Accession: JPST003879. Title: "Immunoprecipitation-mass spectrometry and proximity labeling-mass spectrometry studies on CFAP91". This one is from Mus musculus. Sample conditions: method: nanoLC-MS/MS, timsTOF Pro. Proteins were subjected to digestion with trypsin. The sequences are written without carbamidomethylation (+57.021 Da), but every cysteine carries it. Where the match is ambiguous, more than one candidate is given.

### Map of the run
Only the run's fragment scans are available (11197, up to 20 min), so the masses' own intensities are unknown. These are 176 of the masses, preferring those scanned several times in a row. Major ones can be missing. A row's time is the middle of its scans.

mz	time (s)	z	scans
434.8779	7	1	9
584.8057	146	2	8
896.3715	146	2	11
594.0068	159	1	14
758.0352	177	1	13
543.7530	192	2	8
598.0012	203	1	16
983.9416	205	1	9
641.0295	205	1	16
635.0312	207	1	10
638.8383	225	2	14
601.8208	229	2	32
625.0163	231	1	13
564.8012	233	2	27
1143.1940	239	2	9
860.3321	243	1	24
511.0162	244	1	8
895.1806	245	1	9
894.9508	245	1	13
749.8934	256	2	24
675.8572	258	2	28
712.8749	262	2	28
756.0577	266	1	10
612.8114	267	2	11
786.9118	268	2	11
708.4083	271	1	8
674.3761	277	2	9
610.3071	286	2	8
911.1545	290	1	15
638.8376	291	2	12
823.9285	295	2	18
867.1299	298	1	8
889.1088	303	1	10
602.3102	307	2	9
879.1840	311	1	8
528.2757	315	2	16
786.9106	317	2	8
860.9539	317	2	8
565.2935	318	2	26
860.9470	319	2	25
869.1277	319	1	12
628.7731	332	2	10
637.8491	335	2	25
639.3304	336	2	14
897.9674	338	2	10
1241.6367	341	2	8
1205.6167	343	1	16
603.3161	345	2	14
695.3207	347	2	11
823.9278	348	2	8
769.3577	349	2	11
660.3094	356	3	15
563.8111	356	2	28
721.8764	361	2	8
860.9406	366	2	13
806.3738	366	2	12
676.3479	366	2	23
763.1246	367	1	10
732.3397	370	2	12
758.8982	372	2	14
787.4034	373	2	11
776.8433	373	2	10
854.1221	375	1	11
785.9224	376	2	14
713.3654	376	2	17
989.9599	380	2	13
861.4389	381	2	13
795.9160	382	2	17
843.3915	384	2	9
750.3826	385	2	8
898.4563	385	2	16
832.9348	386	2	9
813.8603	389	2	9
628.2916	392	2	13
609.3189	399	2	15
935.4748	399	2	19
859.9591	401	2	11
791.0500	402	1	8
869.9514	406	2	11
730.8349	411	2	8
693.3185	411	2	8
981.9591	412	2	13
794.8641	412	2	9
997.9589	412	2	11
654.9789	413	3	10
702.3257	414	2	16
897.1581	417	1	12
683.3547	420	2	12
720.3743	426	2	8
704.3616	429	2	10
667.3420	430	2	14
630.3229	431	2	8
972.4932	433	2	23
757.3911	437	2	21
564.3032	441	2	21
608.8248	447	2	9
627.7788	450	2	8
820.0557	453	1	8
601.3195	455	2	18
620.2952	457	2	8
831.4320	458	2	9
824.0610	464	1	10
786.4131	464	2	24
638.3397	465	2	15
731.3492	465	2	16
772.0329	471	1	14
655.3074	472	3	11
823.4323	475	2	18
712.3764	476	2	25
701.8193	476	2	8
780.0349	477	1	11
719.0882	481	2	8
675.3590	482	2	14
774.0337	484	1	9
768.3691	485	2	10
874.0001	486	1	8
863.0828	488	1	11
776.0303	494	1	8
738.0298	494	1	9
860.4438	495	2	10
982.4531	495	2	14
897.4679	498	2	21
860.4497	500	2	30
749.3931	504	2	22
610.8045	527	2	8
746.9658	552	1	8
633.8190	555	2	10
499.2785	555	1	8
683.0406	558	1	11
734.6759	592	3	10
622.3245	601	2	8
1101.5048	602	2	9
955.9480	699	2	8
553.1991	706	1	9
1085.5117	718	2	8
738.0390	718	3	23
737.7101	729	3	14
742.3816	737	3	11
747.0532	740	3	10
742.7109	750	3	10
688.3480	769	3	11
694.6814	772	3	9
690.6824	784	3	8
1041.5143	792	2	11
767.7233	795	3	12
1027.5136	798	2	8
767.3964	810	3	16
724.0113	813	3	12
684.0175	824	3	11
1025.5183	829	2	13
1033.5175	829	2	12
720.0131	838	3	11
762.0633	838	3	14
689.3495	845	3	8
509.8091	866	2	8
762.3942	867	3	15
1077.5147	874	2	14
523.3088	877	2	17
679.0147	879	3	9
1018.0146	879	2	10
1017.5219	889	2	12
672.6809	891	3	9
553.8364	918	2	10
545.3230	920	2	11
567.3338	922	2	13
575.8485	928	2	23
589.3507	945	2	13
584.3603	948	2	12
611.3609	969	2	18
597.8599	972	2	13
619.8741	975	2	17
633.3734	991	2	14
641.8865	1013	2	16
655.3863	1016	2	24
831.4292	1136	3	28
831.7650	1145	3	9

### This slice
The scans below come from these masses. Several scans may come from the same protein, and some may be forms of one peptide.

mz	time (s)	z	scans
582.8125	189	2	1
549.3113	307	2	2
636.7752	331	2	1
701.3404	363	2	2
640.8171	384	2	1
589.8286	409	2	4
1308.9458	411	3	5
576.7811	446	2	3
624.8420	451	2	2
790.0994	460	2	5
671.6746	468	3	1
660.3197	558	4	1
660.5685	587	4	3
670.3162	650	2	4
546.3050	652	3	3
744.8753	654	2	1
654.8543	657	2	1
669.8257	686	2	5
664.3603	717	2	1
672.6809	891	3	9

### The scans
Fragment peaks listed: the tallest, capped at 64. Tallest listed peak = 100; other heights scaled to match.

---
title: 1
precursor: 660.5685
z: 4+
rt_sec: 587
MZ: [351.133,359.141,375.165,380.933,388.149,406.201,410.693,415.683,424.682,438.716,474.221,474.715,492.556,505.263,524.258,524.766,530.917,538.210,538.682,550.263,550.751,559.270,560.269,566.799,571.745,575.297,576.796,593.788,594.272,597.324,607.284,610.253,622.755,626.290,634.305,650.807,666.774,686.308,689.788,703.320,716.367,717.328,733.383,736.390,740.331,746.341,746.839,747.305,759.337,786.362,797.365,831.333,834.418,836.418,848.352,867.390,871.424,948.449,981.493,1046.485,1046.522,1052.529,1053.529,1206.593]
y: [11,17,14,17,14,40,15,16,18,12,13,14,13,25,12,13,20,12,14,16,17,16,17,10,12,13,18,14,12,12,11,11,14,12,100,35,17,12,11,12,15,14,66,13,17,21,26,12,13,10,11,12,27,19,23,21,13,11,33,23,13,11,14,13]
Peak identities: internal ASNN(+0.98) 388.15, y4 406.20, b7-H2O^2 415.68, b7^2 424.68, b8^2 474.22, y5 505.26, b10-H2O^2 550.26, b10^2 559.27, y11^2 575.30, b11-H2O^2 593.79, b5 610.25, y6 634.31, b12-H2O^2 650.81, b13^2 717.33, y7 733.38, b6 747.31, y16^2 797.37, y8 834.42, b7 848.35, y9 981.49, b9 1046.49, y10 1052.53, y10 iso1 1053.53, y12 1206.59
Peptide call: LHDEDHTVVASNN(+0.98)GPAFTVEVDGSK
Probability: 70%
Also possible: LHDEDHTVVASNNGPAFTVEVDGSK with an M+1 precursor, 15%; LHDEDHTVVASN(+0.98)NGPAFTVEVDGSK, 10%
Protein: Propionyl-CoA carboxylase alpha chain, mitochondrial (Pcca, Q91ZA3)

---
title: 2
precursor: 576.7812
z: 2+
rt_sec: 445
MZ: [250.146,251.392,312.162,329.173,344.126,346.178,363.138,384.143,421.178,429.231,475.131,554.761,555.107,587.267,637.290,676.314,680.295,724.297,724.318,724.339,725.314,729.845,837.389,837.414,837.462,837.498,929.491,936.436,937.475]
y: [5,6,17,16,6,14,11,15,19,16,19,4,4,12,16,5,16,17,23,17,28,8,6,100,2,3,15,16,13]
Peak identities: b4 429.23, y5 637.29, y6 724.32, y7 837.41
Peptide call: DTVISETMEK
Probability: 90%
Protein: Golgi-associated RAB2B interactor protein 3 (Garin3, Q5STT6)

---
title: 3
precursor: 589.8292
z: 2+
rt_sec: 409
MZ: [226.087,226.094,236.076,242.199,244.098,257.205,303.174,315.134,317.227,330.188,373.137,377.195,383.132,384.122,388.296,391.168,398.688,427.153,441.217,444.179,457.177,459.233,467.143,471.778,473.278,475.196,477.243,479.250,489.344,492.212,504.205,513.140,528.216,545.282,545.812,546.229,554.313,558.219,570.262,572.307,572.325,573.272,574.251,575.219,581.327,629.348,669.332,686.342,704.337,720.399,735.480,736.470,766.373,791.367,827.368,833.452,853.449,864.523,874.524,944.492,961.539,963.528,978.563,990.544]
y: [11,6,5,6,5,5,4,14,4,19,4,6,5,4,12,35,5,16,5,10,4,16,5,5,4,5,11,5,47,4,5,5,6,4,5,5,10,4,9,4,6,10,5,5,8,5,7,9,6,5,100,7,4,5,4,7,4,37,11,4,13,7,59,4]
Peak identities: internal EN 244.10, b3 315.13, internal ENE 373.14, y3 388.30, internal NEF 391.17, b4-NH3 427.15, b4 444.18, internal EFVT 477.24, y4 489.34, y9^2 554.31, precursor-NH3^2 581.33, y6 735.48, b7 791.37, y7 864.52, y8-NH3 961.54, y8 978.56
Peptide call: AENEFVTVK(+14.02)K
Probability: 80%
Also possible: AENEFVTVKK(+14.02), 5%
The peaks do not settle the modification site.
Protein: Keratin, type II cytoskeletal 6B (Krt6b, Q9Z331) (or a close relative)

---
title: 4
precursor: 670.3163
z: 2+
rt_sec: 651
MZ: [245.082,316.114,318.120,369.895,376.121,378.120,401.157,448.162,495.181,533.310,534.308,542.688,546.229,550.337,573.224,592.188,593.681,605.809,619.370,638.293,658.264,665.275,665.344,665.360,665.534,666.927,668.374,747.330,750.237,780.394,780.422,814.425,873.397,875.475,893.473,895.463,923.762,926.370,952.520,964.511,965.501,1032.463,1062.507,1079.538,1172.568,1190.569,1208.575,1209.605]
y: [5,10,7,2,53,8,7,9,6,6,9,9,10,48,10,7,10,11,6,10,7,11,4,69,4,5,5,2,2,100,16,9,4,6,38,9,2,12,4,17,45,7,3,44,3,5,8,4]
Peak identities: internal EDA 316.11, b3 376.12, y4-NH3 533.31, y4 550.34, y5 665.36, y6 780.39, y7-H2O 875.48, y7 893.47, y8 964.51, y9-NH3 1062.51, y9 1079.54, y10-H2O 1190.57, y10 1208.58
Peptide call: MEDALDN(+0.98)YVIR
Probability: 99%
Protein: Propionyl-CoA carboxylase alpha chain, mitochondrial (Pcca, Q91ZA3)

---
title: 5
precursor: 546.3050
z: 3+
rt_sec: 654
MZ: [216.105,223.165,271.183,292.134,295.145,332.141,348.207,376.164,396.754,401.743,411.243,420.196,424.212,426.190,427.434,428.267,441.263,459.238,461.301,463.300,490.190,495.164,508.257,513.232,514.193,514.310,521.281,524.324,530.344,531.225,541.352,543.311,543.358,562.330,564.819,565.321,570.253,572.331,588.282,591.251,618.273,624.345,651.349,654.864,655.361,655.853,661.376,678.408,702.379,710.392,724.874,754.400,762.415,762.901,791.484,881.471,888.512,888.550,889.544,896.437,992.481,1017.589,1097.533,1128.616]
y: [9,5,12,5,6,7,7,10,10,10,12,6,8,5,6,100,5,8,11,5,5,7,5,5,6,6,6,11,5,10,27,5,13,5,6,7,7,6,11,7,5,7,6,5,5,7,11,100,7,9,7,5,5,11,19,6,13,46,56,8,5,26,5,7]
Peak identities: y5^2 271.18, internal QY 292.13, internal PIH 348.21, y4-NH3 411.24, y4 428.27, y5-NH3 524.32, y5 541.35, y10-NH3^2 564.82, y10-NH3^2 iso1 565.32, y11^2 654.86, y11^2 iso1 655.36, y6-NH3 661.38, y6 678.41, y12-NH3^2 710.39, y13^2 762.42, y7 791.48, y8 888.55, y9 1017.59, y10-NH3 1128.62
Peptide call: LSQYQEPIHLPGVR
Probability: 99%
Protein: Propionyl-CoA carboxylase alpha chain, mitochondrial (Pcca, Q91ZA3)

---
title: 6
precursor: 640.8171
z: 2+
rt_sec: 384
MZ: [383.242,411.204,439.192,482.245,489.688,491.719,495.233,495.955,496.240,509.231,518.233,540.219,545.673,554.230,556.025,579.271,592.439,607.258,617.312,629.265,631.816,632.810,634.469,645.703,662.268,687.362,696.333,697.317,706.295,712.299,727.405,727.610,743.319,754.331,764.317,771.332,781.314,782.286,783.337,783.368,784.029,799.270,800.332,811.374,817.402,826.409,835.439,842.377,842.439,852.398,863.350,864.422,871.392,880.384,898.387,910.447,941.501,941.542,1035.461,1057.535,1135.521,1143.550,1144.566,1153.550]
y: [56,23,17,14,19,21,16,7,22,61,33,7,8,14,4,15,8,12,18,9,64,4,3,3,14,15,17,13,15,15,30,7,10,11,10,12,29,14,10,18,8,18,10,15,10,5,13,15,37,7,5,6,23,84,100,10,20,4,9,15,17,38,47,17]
Peak identities: y3 383.24, b4 439.19, b10-H2O^2 509.23, b10^2 518.23, b5 554.23, b6-H2O 607.26, precursor-H2O^2 631.82, b7 712.30, y7 727.41, b8-H2O 781.31, y8 842.44, b9-H2O 880.38, b9 898.39, y9 941.50, b10 1035.46, y11 1143.55
Peptide call: HSDVDASSVHVK
Probability: 99%
Protein: Propionyl-CoA carboxylase alpha chain, mitochondrial (Pcca, Q91ZA3)

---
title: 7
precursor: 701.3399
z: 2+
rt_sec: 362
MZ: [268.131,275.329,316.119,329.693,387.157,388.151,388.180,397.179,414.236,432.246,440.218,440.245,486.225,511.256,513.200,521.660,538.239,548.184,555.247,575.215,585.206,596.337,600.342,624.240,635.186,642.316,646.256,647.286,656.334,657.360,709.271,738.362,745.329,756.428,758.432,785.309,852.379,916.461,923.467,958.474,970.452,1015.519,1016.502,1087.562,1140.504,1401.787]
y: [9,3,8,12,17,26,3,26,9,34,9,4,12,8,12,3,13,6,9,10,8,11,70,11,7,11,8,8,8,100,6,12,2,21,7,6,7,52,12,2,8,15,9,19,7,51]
Peak identities: b3 316.12, b4 387.16, y4-H2O 414.24, y4 432.25, b5 486.23, y6 600.34, b6 646.26, y7 657.36, b7 745.33, y8 756.43, y9 916.46, b10 970.45, y10 1015.52
Peptide call: ADEAVCVGPAPTSK
Probability: 99%
Protein: Propionyl-CoA carboxylase alpha chain, mitochondrial (Pcca, Q91ZA3)

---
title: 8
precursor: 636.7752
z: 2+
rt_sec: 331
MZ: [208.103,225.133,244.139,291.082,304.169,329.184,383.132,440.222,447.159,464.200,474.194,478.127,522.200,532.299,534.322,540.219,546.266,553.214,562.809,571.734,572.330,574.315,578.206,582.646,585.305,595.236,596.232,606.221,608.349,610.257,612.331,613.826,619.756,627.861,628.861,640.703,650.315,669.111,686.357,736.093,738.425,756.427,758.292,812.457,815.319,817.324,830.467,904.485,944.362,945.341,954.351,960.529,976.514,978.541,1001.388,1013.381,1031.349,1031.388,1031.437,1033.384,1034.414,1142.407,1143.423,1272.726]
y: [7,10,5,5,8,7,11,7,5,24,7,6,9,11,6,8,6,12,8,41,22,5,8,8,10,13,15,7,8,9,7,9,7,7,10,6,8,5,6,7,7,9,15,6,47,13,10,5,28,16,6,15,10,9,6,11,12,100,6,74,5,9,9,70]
Peak identities: b3 329.18, b4-H2O 440.22, y3-NH3 447.16, y3 464.20, y4-NH3 578.21, y4 595.24, y5 758.29, y6 815.32, y7 944.36, y8-H2O 1013.38, y8 1031.39, y9-NH3 1142.41
Peptide call: LQSEGYMCER
Probability: 99%
Protein: Golgi-associated RAB2B interactor protein 3 (Garin3, Q5STT6)

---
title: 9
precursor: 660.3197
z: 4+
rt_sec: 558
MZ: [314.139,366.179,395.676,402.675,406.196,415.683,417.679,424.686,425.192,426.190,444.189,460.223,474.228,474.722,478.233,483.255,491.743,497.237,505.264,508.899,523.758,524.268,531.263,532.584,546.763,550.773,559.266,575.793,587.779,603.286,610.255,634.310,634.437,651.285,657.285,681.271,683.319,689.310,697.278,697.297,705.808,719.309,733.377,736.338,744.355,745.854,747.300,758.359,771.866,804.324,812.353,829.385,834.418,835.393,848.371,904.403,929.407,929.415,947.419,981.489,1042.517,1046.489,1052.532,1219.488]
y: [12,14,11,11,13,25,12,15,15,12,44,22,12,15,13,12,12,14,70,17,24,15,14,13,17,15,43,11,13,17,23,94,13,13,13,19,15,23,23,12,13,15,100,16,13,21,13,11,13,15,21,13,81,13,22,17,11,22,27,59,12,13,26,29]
Peak identities: b3 366.18, y4 406.20, b7-H2O^2 415.68, b7^2 424.69, y5 505.26, b9^2 523.76, b10^2 559.27, b5 610.26, y6 634.31, b12-NH3^2 651.29, a6 719.31, y7 733.38, b14-H2O^2 736.34, b6 747.30, y22^3 758.36, b16^2 829.39, y8 834.42, b8-H2O 929.42, b8 947.42, y9 981.49, b9 1046.49, y10 1052.53
Peptide call: LHDEDHTVVASNNGPAFTVEVDGSK
Probability: 99%
Protein: Propionyl-CoA carboxylase alpha chain, mitochondrial (Pcca, Q91ZA3)

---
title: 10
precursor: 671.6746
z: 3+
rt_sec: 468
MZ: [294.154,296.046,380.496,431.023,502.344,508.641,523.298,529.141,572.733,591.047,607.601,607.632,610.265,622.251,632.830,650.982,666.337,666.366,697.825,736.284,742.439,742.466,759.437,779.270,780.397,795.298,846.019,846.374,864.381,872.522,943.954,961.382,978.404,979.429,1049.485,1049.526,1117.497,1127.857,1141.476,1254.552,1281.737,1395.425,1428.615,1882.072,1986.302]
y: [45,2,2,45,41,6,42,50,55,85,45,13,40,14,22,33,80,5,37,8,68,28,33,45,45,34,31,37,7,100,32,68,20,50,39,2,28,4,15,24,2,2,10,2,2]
Peak identities: y4 502.34, y10^2 632.83, y6 759.44, b7-H2O 846.37, b7 864.38, y7 872.52, b8-NH3 961.38, b8 978.40, b9 1141.48, b10 1254.55
Peptide call: KAQEEYDNYIQENLKK
Probability: 90%
Protein: Enkurin (Enkur, Q6SP97)

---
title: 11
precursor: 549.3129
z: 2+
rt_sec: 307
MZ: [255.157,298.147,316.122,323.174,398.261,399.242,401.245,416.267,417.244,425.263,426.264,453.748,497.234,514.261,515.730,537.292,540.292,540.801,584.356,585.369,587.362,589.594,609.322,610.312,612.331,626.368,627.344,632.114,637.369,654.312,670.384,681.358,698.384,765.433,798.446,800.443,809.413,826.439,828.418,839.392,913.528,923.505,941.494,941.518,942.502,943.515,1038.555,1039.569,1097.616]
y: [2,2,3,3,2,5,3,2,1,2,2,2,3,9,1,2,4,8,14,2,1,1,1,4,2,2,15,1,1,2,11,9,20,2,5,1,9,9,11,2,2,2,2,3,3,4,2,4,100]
Peak identities: b4-NH3 497.23, b4 514.26, precursor-H2O^2 540.29, precursor-NH3^2 540.80, y5 584.36, b5-NH3 610.31, b5 627.34, a6 670.38, b6-NH3 681.36, b6 698.38, a7 798.45, b7-NH3 809.41, b7 826.44, y7 828.42, b8 923.51, y8 941.49
Peptide call: RIEDLAQPR
Probability: 99%
Protein: Sperm microtubule associated protein 2-like (Spmap2l, Q9DA15)

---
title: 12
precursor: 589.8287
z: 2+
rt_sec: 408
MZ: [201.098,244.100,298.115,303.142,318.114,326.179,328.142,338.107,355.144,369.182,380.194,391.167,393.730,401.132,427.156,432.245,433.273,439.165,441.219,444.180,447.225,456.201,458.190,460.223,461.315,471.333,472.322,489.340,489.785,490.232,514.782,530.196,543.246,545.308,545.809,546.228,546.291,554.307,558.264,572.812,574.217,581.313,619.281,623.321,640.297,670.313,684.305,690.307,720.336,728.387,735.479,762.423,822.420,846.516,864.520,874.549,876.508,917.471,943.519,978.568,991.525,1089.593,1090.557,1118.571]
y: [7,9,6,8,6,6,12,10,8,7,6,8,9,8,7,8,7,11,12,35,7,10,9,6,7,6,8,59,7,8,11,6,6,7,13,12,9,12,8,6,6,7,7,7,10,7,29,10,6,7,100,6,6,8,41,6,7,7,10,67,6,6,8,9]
Peak identities: y4-H2O 471.33, y4 489.34, y8^2 489.79, internal NEFV 490.23, y9-H2O^2 545.31, y9^2 554.31, b5-NH3 574.22, precursor-NH3^2 581.31, b6 690.31, y6 735.48, y7-H2O 846.52, y7 864.52, y8 978.57, y9-H2O 1089.59
Peptide call: AENEFVTVK(+14.02)K
Probability: 80%
Also possible: AENEFVTVKK(+14.02), 5%
The peaks do not settle the modification site.
Protein: Keratin, type II cytoskeletal 6B (Krt6b, Q9Z331) (or a close relative)

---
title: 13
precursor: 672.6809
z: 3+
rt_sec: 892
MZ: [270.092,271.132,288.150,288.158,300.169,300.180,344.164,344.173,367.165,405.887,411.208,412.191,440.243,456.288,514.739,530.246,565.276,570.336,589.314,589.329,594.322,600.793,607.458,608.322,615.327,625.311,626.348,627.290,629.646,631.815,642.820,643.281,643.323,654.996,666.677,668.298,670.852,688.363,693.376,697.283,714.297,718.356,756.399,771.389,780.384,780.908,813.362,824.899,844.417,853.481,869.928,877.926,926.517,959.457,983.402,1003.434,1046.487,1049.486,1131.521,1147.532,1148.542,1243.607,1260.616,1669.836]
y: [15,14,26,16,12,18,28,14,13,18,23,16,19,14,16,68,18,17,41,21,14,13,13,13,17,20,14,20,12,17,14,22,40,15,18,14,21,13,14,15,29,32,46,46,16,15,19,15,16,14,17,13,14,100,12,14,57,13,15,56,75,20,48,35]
Peak identities: internal WL 300.17, y10-H2O^2 514.74, y11-H2O^2 565.28, y5 589.31, a5 615.33, b5-H2O 625.31, b5 643.32, precursor-H2O^3 666.68, y6 718.36, b6 756.40, y14-H2O^2 771.39, y14^2 780.38, y15^2 844.42, y9 959.46, y10 1046.49, y11 1147.53, y11 iso1 1148.54, y12-NH3 1243.61, y12 1260.62, y15-H2O 1669.84
Peptide call: INTQWLLTSGTT(-18.01)EANAWK
Probability: 50%
Also possible: INTQWLLTSGT(-18.01)TEANAWK, 35%
The peaks do not settle the modification site.
Protein: Streptavidin (P22629, Streptomyces avidinii), a common contaminant

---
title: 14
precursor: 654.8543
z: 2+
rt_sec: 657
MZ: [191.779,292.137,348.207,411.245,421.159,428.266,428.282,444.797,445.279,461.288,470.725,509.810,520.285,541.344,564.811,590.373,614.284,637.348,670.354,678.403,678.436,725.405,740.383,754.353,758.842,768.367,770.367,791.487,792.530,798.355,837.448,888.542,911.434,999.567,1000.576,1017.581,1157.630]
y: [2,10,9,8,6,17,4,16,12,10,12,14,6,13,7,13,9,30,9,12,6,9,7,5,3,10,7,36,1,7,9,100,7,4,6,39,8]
Compared with scan 5, this peptide measures about 328.20 Da lighter. Shared peaks include scan 5's y5, y6, y7, y8 and y9.
Peak identities: internal PIHL 461.29, y5 541.34, y10-NH3^2 564.81, b5-NH3 614.28, y6 678.40, b6 768.37, y7 791.49, y8 888.54, y9-H2O 999.57, y9 1017.58
Peptide call: YQEPIHLPGVR
Probability: 99%
Protein: Propionyl-CoA carboxylase alpha chain, mitochondrial (Pcca, Q91ZA3)

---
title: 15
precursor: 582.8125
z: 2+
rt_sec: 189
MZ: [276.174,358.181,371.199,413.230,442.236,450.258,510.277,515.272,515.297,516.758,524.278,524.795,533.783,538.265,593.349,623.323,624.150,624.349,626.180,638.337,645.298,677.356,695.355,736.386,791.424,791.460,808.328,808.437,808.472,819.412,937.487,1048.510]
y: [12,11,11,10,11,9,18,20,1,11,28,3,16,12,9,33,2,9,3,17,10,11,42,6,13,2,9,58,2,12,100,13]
Peak identities: y3 413.23, y4 510.28, b5-NH3 524.28, y6-H2O 677.36, y6 695.36, y7-NH3 791.42, y7 808.44, y8 937.49, y9-NH3 1048.51
Peptide call: VQELANPHTR
Probability: 99%
Protein: Sperm microtubule associated protein 2-like (Spmap2l, Q9DA15)

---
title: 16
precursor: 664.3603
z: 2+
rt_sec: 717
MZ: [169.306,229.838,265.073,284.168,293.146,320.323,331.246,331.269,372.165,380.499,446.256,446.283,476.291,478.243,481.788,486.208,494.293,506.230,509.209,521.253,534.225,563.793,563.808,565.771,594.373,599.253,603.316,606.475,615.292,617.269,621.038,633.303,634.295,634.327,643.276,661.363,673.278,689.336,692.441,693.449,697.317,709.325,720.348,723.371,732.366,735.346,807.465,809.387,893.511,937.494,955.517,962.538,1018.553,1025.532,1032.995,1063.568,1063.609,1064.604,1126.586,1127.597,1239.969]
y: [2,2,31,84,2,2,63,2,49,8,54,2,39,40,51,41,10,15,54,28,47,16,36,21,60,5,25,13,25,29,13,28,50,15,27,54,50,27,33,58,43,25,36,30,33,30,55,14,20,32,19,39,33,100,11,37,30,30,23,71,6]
Peak identities: none made
Peptide call: no confident match

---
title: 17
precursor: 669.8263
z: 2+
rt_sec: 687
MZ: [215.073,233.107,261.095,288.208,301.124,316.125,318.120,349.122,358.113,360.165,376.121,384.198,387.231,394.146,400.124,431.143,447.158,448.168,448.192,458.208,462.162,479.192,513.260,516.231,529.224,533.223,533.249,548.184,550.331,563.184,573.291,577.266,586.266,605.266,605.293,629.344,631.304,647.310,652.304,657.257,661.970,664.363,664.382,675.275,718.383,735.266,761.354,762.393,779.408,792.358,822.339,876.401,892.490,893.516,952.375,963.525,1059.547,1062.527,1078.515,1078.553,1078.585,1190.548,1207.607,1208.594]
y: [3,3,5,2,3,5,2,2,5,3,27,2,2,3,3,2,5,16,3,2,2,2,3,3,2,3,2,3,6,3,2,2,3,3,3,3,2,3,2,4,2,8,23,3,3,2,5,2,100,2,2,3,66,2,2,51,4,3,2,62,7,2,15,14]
Compared with scan 4, the neutral mass is about 0.98 Da lighter. Recurring here: scan 4's b3 and y4. Shifted by that mass: that scan's y5 to 664.38, y6 to 779.41, y7 to 892.49, y8 to 963.53, y9 to 1078.55.
Peak identities: b2 261.10, y2 288.21, b3-H2O 358.11, b3 376.12, b4 447.16, y4 550.33, b6-H2O 657.26, y5 664.38, b6 675.28, y6-NH3 762.39, y6 779.41, y7 892.49, b8 952.38, y8 963.53, y9 1078.55, y10-NH3 1190.55, y10 1207.61
Peptide call: MEDALDNYVIR
Probability: 99%
Protein: Propionyl-CoA carboxylase alpha chain, mitochondrial (Pcca, Q91ZA3)

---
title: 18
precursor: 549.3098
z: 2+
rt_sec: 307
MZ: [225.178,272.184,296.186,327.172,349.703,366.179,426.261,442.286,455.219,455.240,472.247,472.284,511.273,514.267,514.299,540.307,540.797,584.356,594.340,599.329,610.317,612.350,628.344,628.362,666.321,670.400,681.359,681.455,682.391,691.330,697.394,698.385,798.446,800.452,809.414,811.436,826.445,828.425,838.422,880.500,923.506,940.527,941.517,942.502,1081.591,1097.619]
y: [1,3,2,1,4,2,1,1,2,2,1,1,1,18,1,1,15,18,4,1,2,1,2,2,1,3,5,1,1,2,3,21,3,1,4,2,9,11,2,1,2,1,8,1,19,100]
Same precursor as scan 11 and at about the same time. Recurring here: that scan's b4, b6, b7, b8, y5 and y7.
Peak identities: b6^2 349.70, b4 514.27, precursor-H2O^2 540.31, precursor-NH3^2 540.80, y5 584.36, b5-NH3 610.32, b6-NH3 681.36, b6 698.39, b7-NH3 809.41, b7 826.45, y7 828.43, b8 923.51, y8 941.52, precursor 1097.62
Peptide call: RIEDLAQPR
Probability: 99%
Protein: Sperm microtubule associated protein 2-like (Spmap2l, Q9DA15)

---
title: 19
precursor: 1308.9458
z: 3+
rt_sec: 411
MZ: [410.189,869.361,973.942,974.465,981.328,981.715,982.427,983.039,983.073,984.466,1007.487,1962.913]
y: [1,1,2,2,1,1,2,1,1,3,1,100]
Peak identities: b18 1962.91
Peptide call: DHTEELPSSTNATLDLHTQSLETAGSRSGPAAASNACK
Probability: 60%
Protein: Consortin (Cnst, Q8CBC4), if the peptide is right

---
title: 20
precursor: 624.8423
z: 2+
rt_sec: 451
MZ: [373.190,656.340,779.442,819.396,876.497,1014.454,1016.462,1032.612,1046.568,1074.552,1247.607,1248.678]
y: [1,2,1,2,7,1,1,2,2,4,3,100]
Peak identities: b3 373.19, b6 656.34, y7 779.44, b7 819.40, y8 876.50, y9 1032.61, a10 1046.57, b10 1074.55, precursor 1248.68
Peptide call: SERPSVYLAAR
Probability: 99%
Protein: Cylicin-2 (Cylc2, A0A571BEE2)

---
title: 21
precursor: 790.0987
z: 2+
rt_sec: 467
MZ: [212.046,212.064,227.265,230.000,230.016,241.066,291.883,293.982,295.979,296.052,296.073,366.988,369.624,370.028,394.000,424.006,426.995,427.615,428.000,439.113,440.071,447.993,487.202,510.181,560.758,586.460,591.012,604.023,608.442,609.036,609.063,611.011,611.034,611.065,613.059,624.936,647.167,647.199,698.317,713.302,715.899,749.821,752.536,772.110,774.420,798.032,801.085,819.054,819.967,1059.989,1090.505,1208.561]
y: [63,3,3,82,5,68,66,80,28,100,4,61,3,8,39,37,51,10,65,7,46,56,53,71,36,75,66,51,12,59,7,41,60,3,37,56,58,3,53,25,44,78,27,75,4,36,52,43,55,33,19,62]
Peak identities: none made
Peptide call: no confident match

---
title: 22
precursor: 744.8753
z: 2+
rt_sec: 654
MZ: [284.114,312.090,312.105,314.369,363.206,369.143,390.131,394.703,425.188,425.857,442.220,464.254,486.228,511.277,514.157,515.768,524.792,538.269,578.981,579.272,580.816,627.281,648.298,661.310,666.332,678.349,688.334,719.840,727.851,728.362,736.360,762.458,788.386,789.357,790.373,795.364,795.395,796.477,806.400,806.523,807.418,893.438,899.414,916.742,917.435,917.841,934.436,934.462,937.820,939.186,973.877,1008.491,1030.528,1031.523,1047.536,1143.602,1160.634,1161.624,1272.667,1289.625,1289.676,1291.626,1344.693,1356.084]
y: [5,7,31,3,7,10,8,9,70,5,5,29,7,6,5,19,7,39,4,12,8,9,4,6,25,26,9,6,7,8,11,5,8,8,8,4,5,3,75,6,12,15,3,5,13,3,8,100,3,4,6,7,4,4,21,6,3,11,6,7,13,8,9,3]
Peak identities: none made
Peptide call: unknown

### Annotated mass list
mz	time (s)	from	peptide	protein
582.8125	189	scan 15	VQELANPHTR	Spmap2l
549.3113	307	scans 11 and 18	RIEDLAQPR	Spmap2l
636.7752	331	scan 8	LQSEGYMCER	Garin3
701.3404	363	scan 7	ADEAVCVGPAPTSK	Pcca
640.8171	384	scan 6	HSDVDASSVHVK	Pcca
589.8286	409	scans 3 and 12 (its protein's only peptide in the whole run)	AENEFVTVK(+14.02)K (site uncertain)	Krt6b (or a close relative) (rests on one peptide)
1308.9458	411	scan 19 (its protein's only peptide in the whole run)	DHTEELPSSTNATLDLHTQSLETAGSRSGPAAASNACK (uncertain)	Cnst, if the peptide is right (rests on one peptide)
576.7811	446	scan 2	DTVISETMEK	Garin3
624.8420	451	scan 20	SERPSVYLAAR	Cylc2
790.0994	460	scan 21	unknown	-
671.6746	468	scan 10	KAQEEYDNYIQENLKK	Enkur
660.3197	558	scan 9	LHDEDHTVVASNNGPAFTVEVDGSK	Pcca
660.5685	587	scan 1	LHDEDHTVVASNN(+0.98)GPAFTVEVDGSK (modification uncertain)	Pcca
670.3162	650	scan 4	MEDALDN(+0.98)YVIR	Pcca
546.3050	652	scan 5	LSQYQEPIHLPGVR	Pcca
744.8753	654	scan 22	unknown	-
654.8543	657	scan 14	YQEPIHLPGVR	Pcca
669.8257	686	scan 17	MEDALDNYVIR	Pcca
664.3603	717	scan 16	unknown	-
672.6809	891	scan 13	INTQWLLTSGTT(-18.01)EANAWK (site uncertain)	Streptavidin (P22629) of Streptomyces avidinii, a contaminant

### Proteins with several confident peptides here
- Scans 1, 4, 5, 6, 7, 9, 14 and 17: 6 peptides of Propionyl-CoA carboxylase alpha chain, mitochondrial (Pcca, Q91ZA3). These scans cover residues 89-100, 102-115, 413-426, 462-472 and 561-585 of its 724 residues.
- Scans 2 and 8: 2 peptides of Golgi-associated RAB2B interactor protein 3 (Garin3, Q5STT6). These scans cover residues 478-487 and 648-657 of its 665 residues.
- Scans 11, 15 and 18: 2 peptides of Sperm microtubule associated protein 2-like (Spmap2l, Q9DA15). These scans cover residues 221-229 and 413-422 of its 459 residues.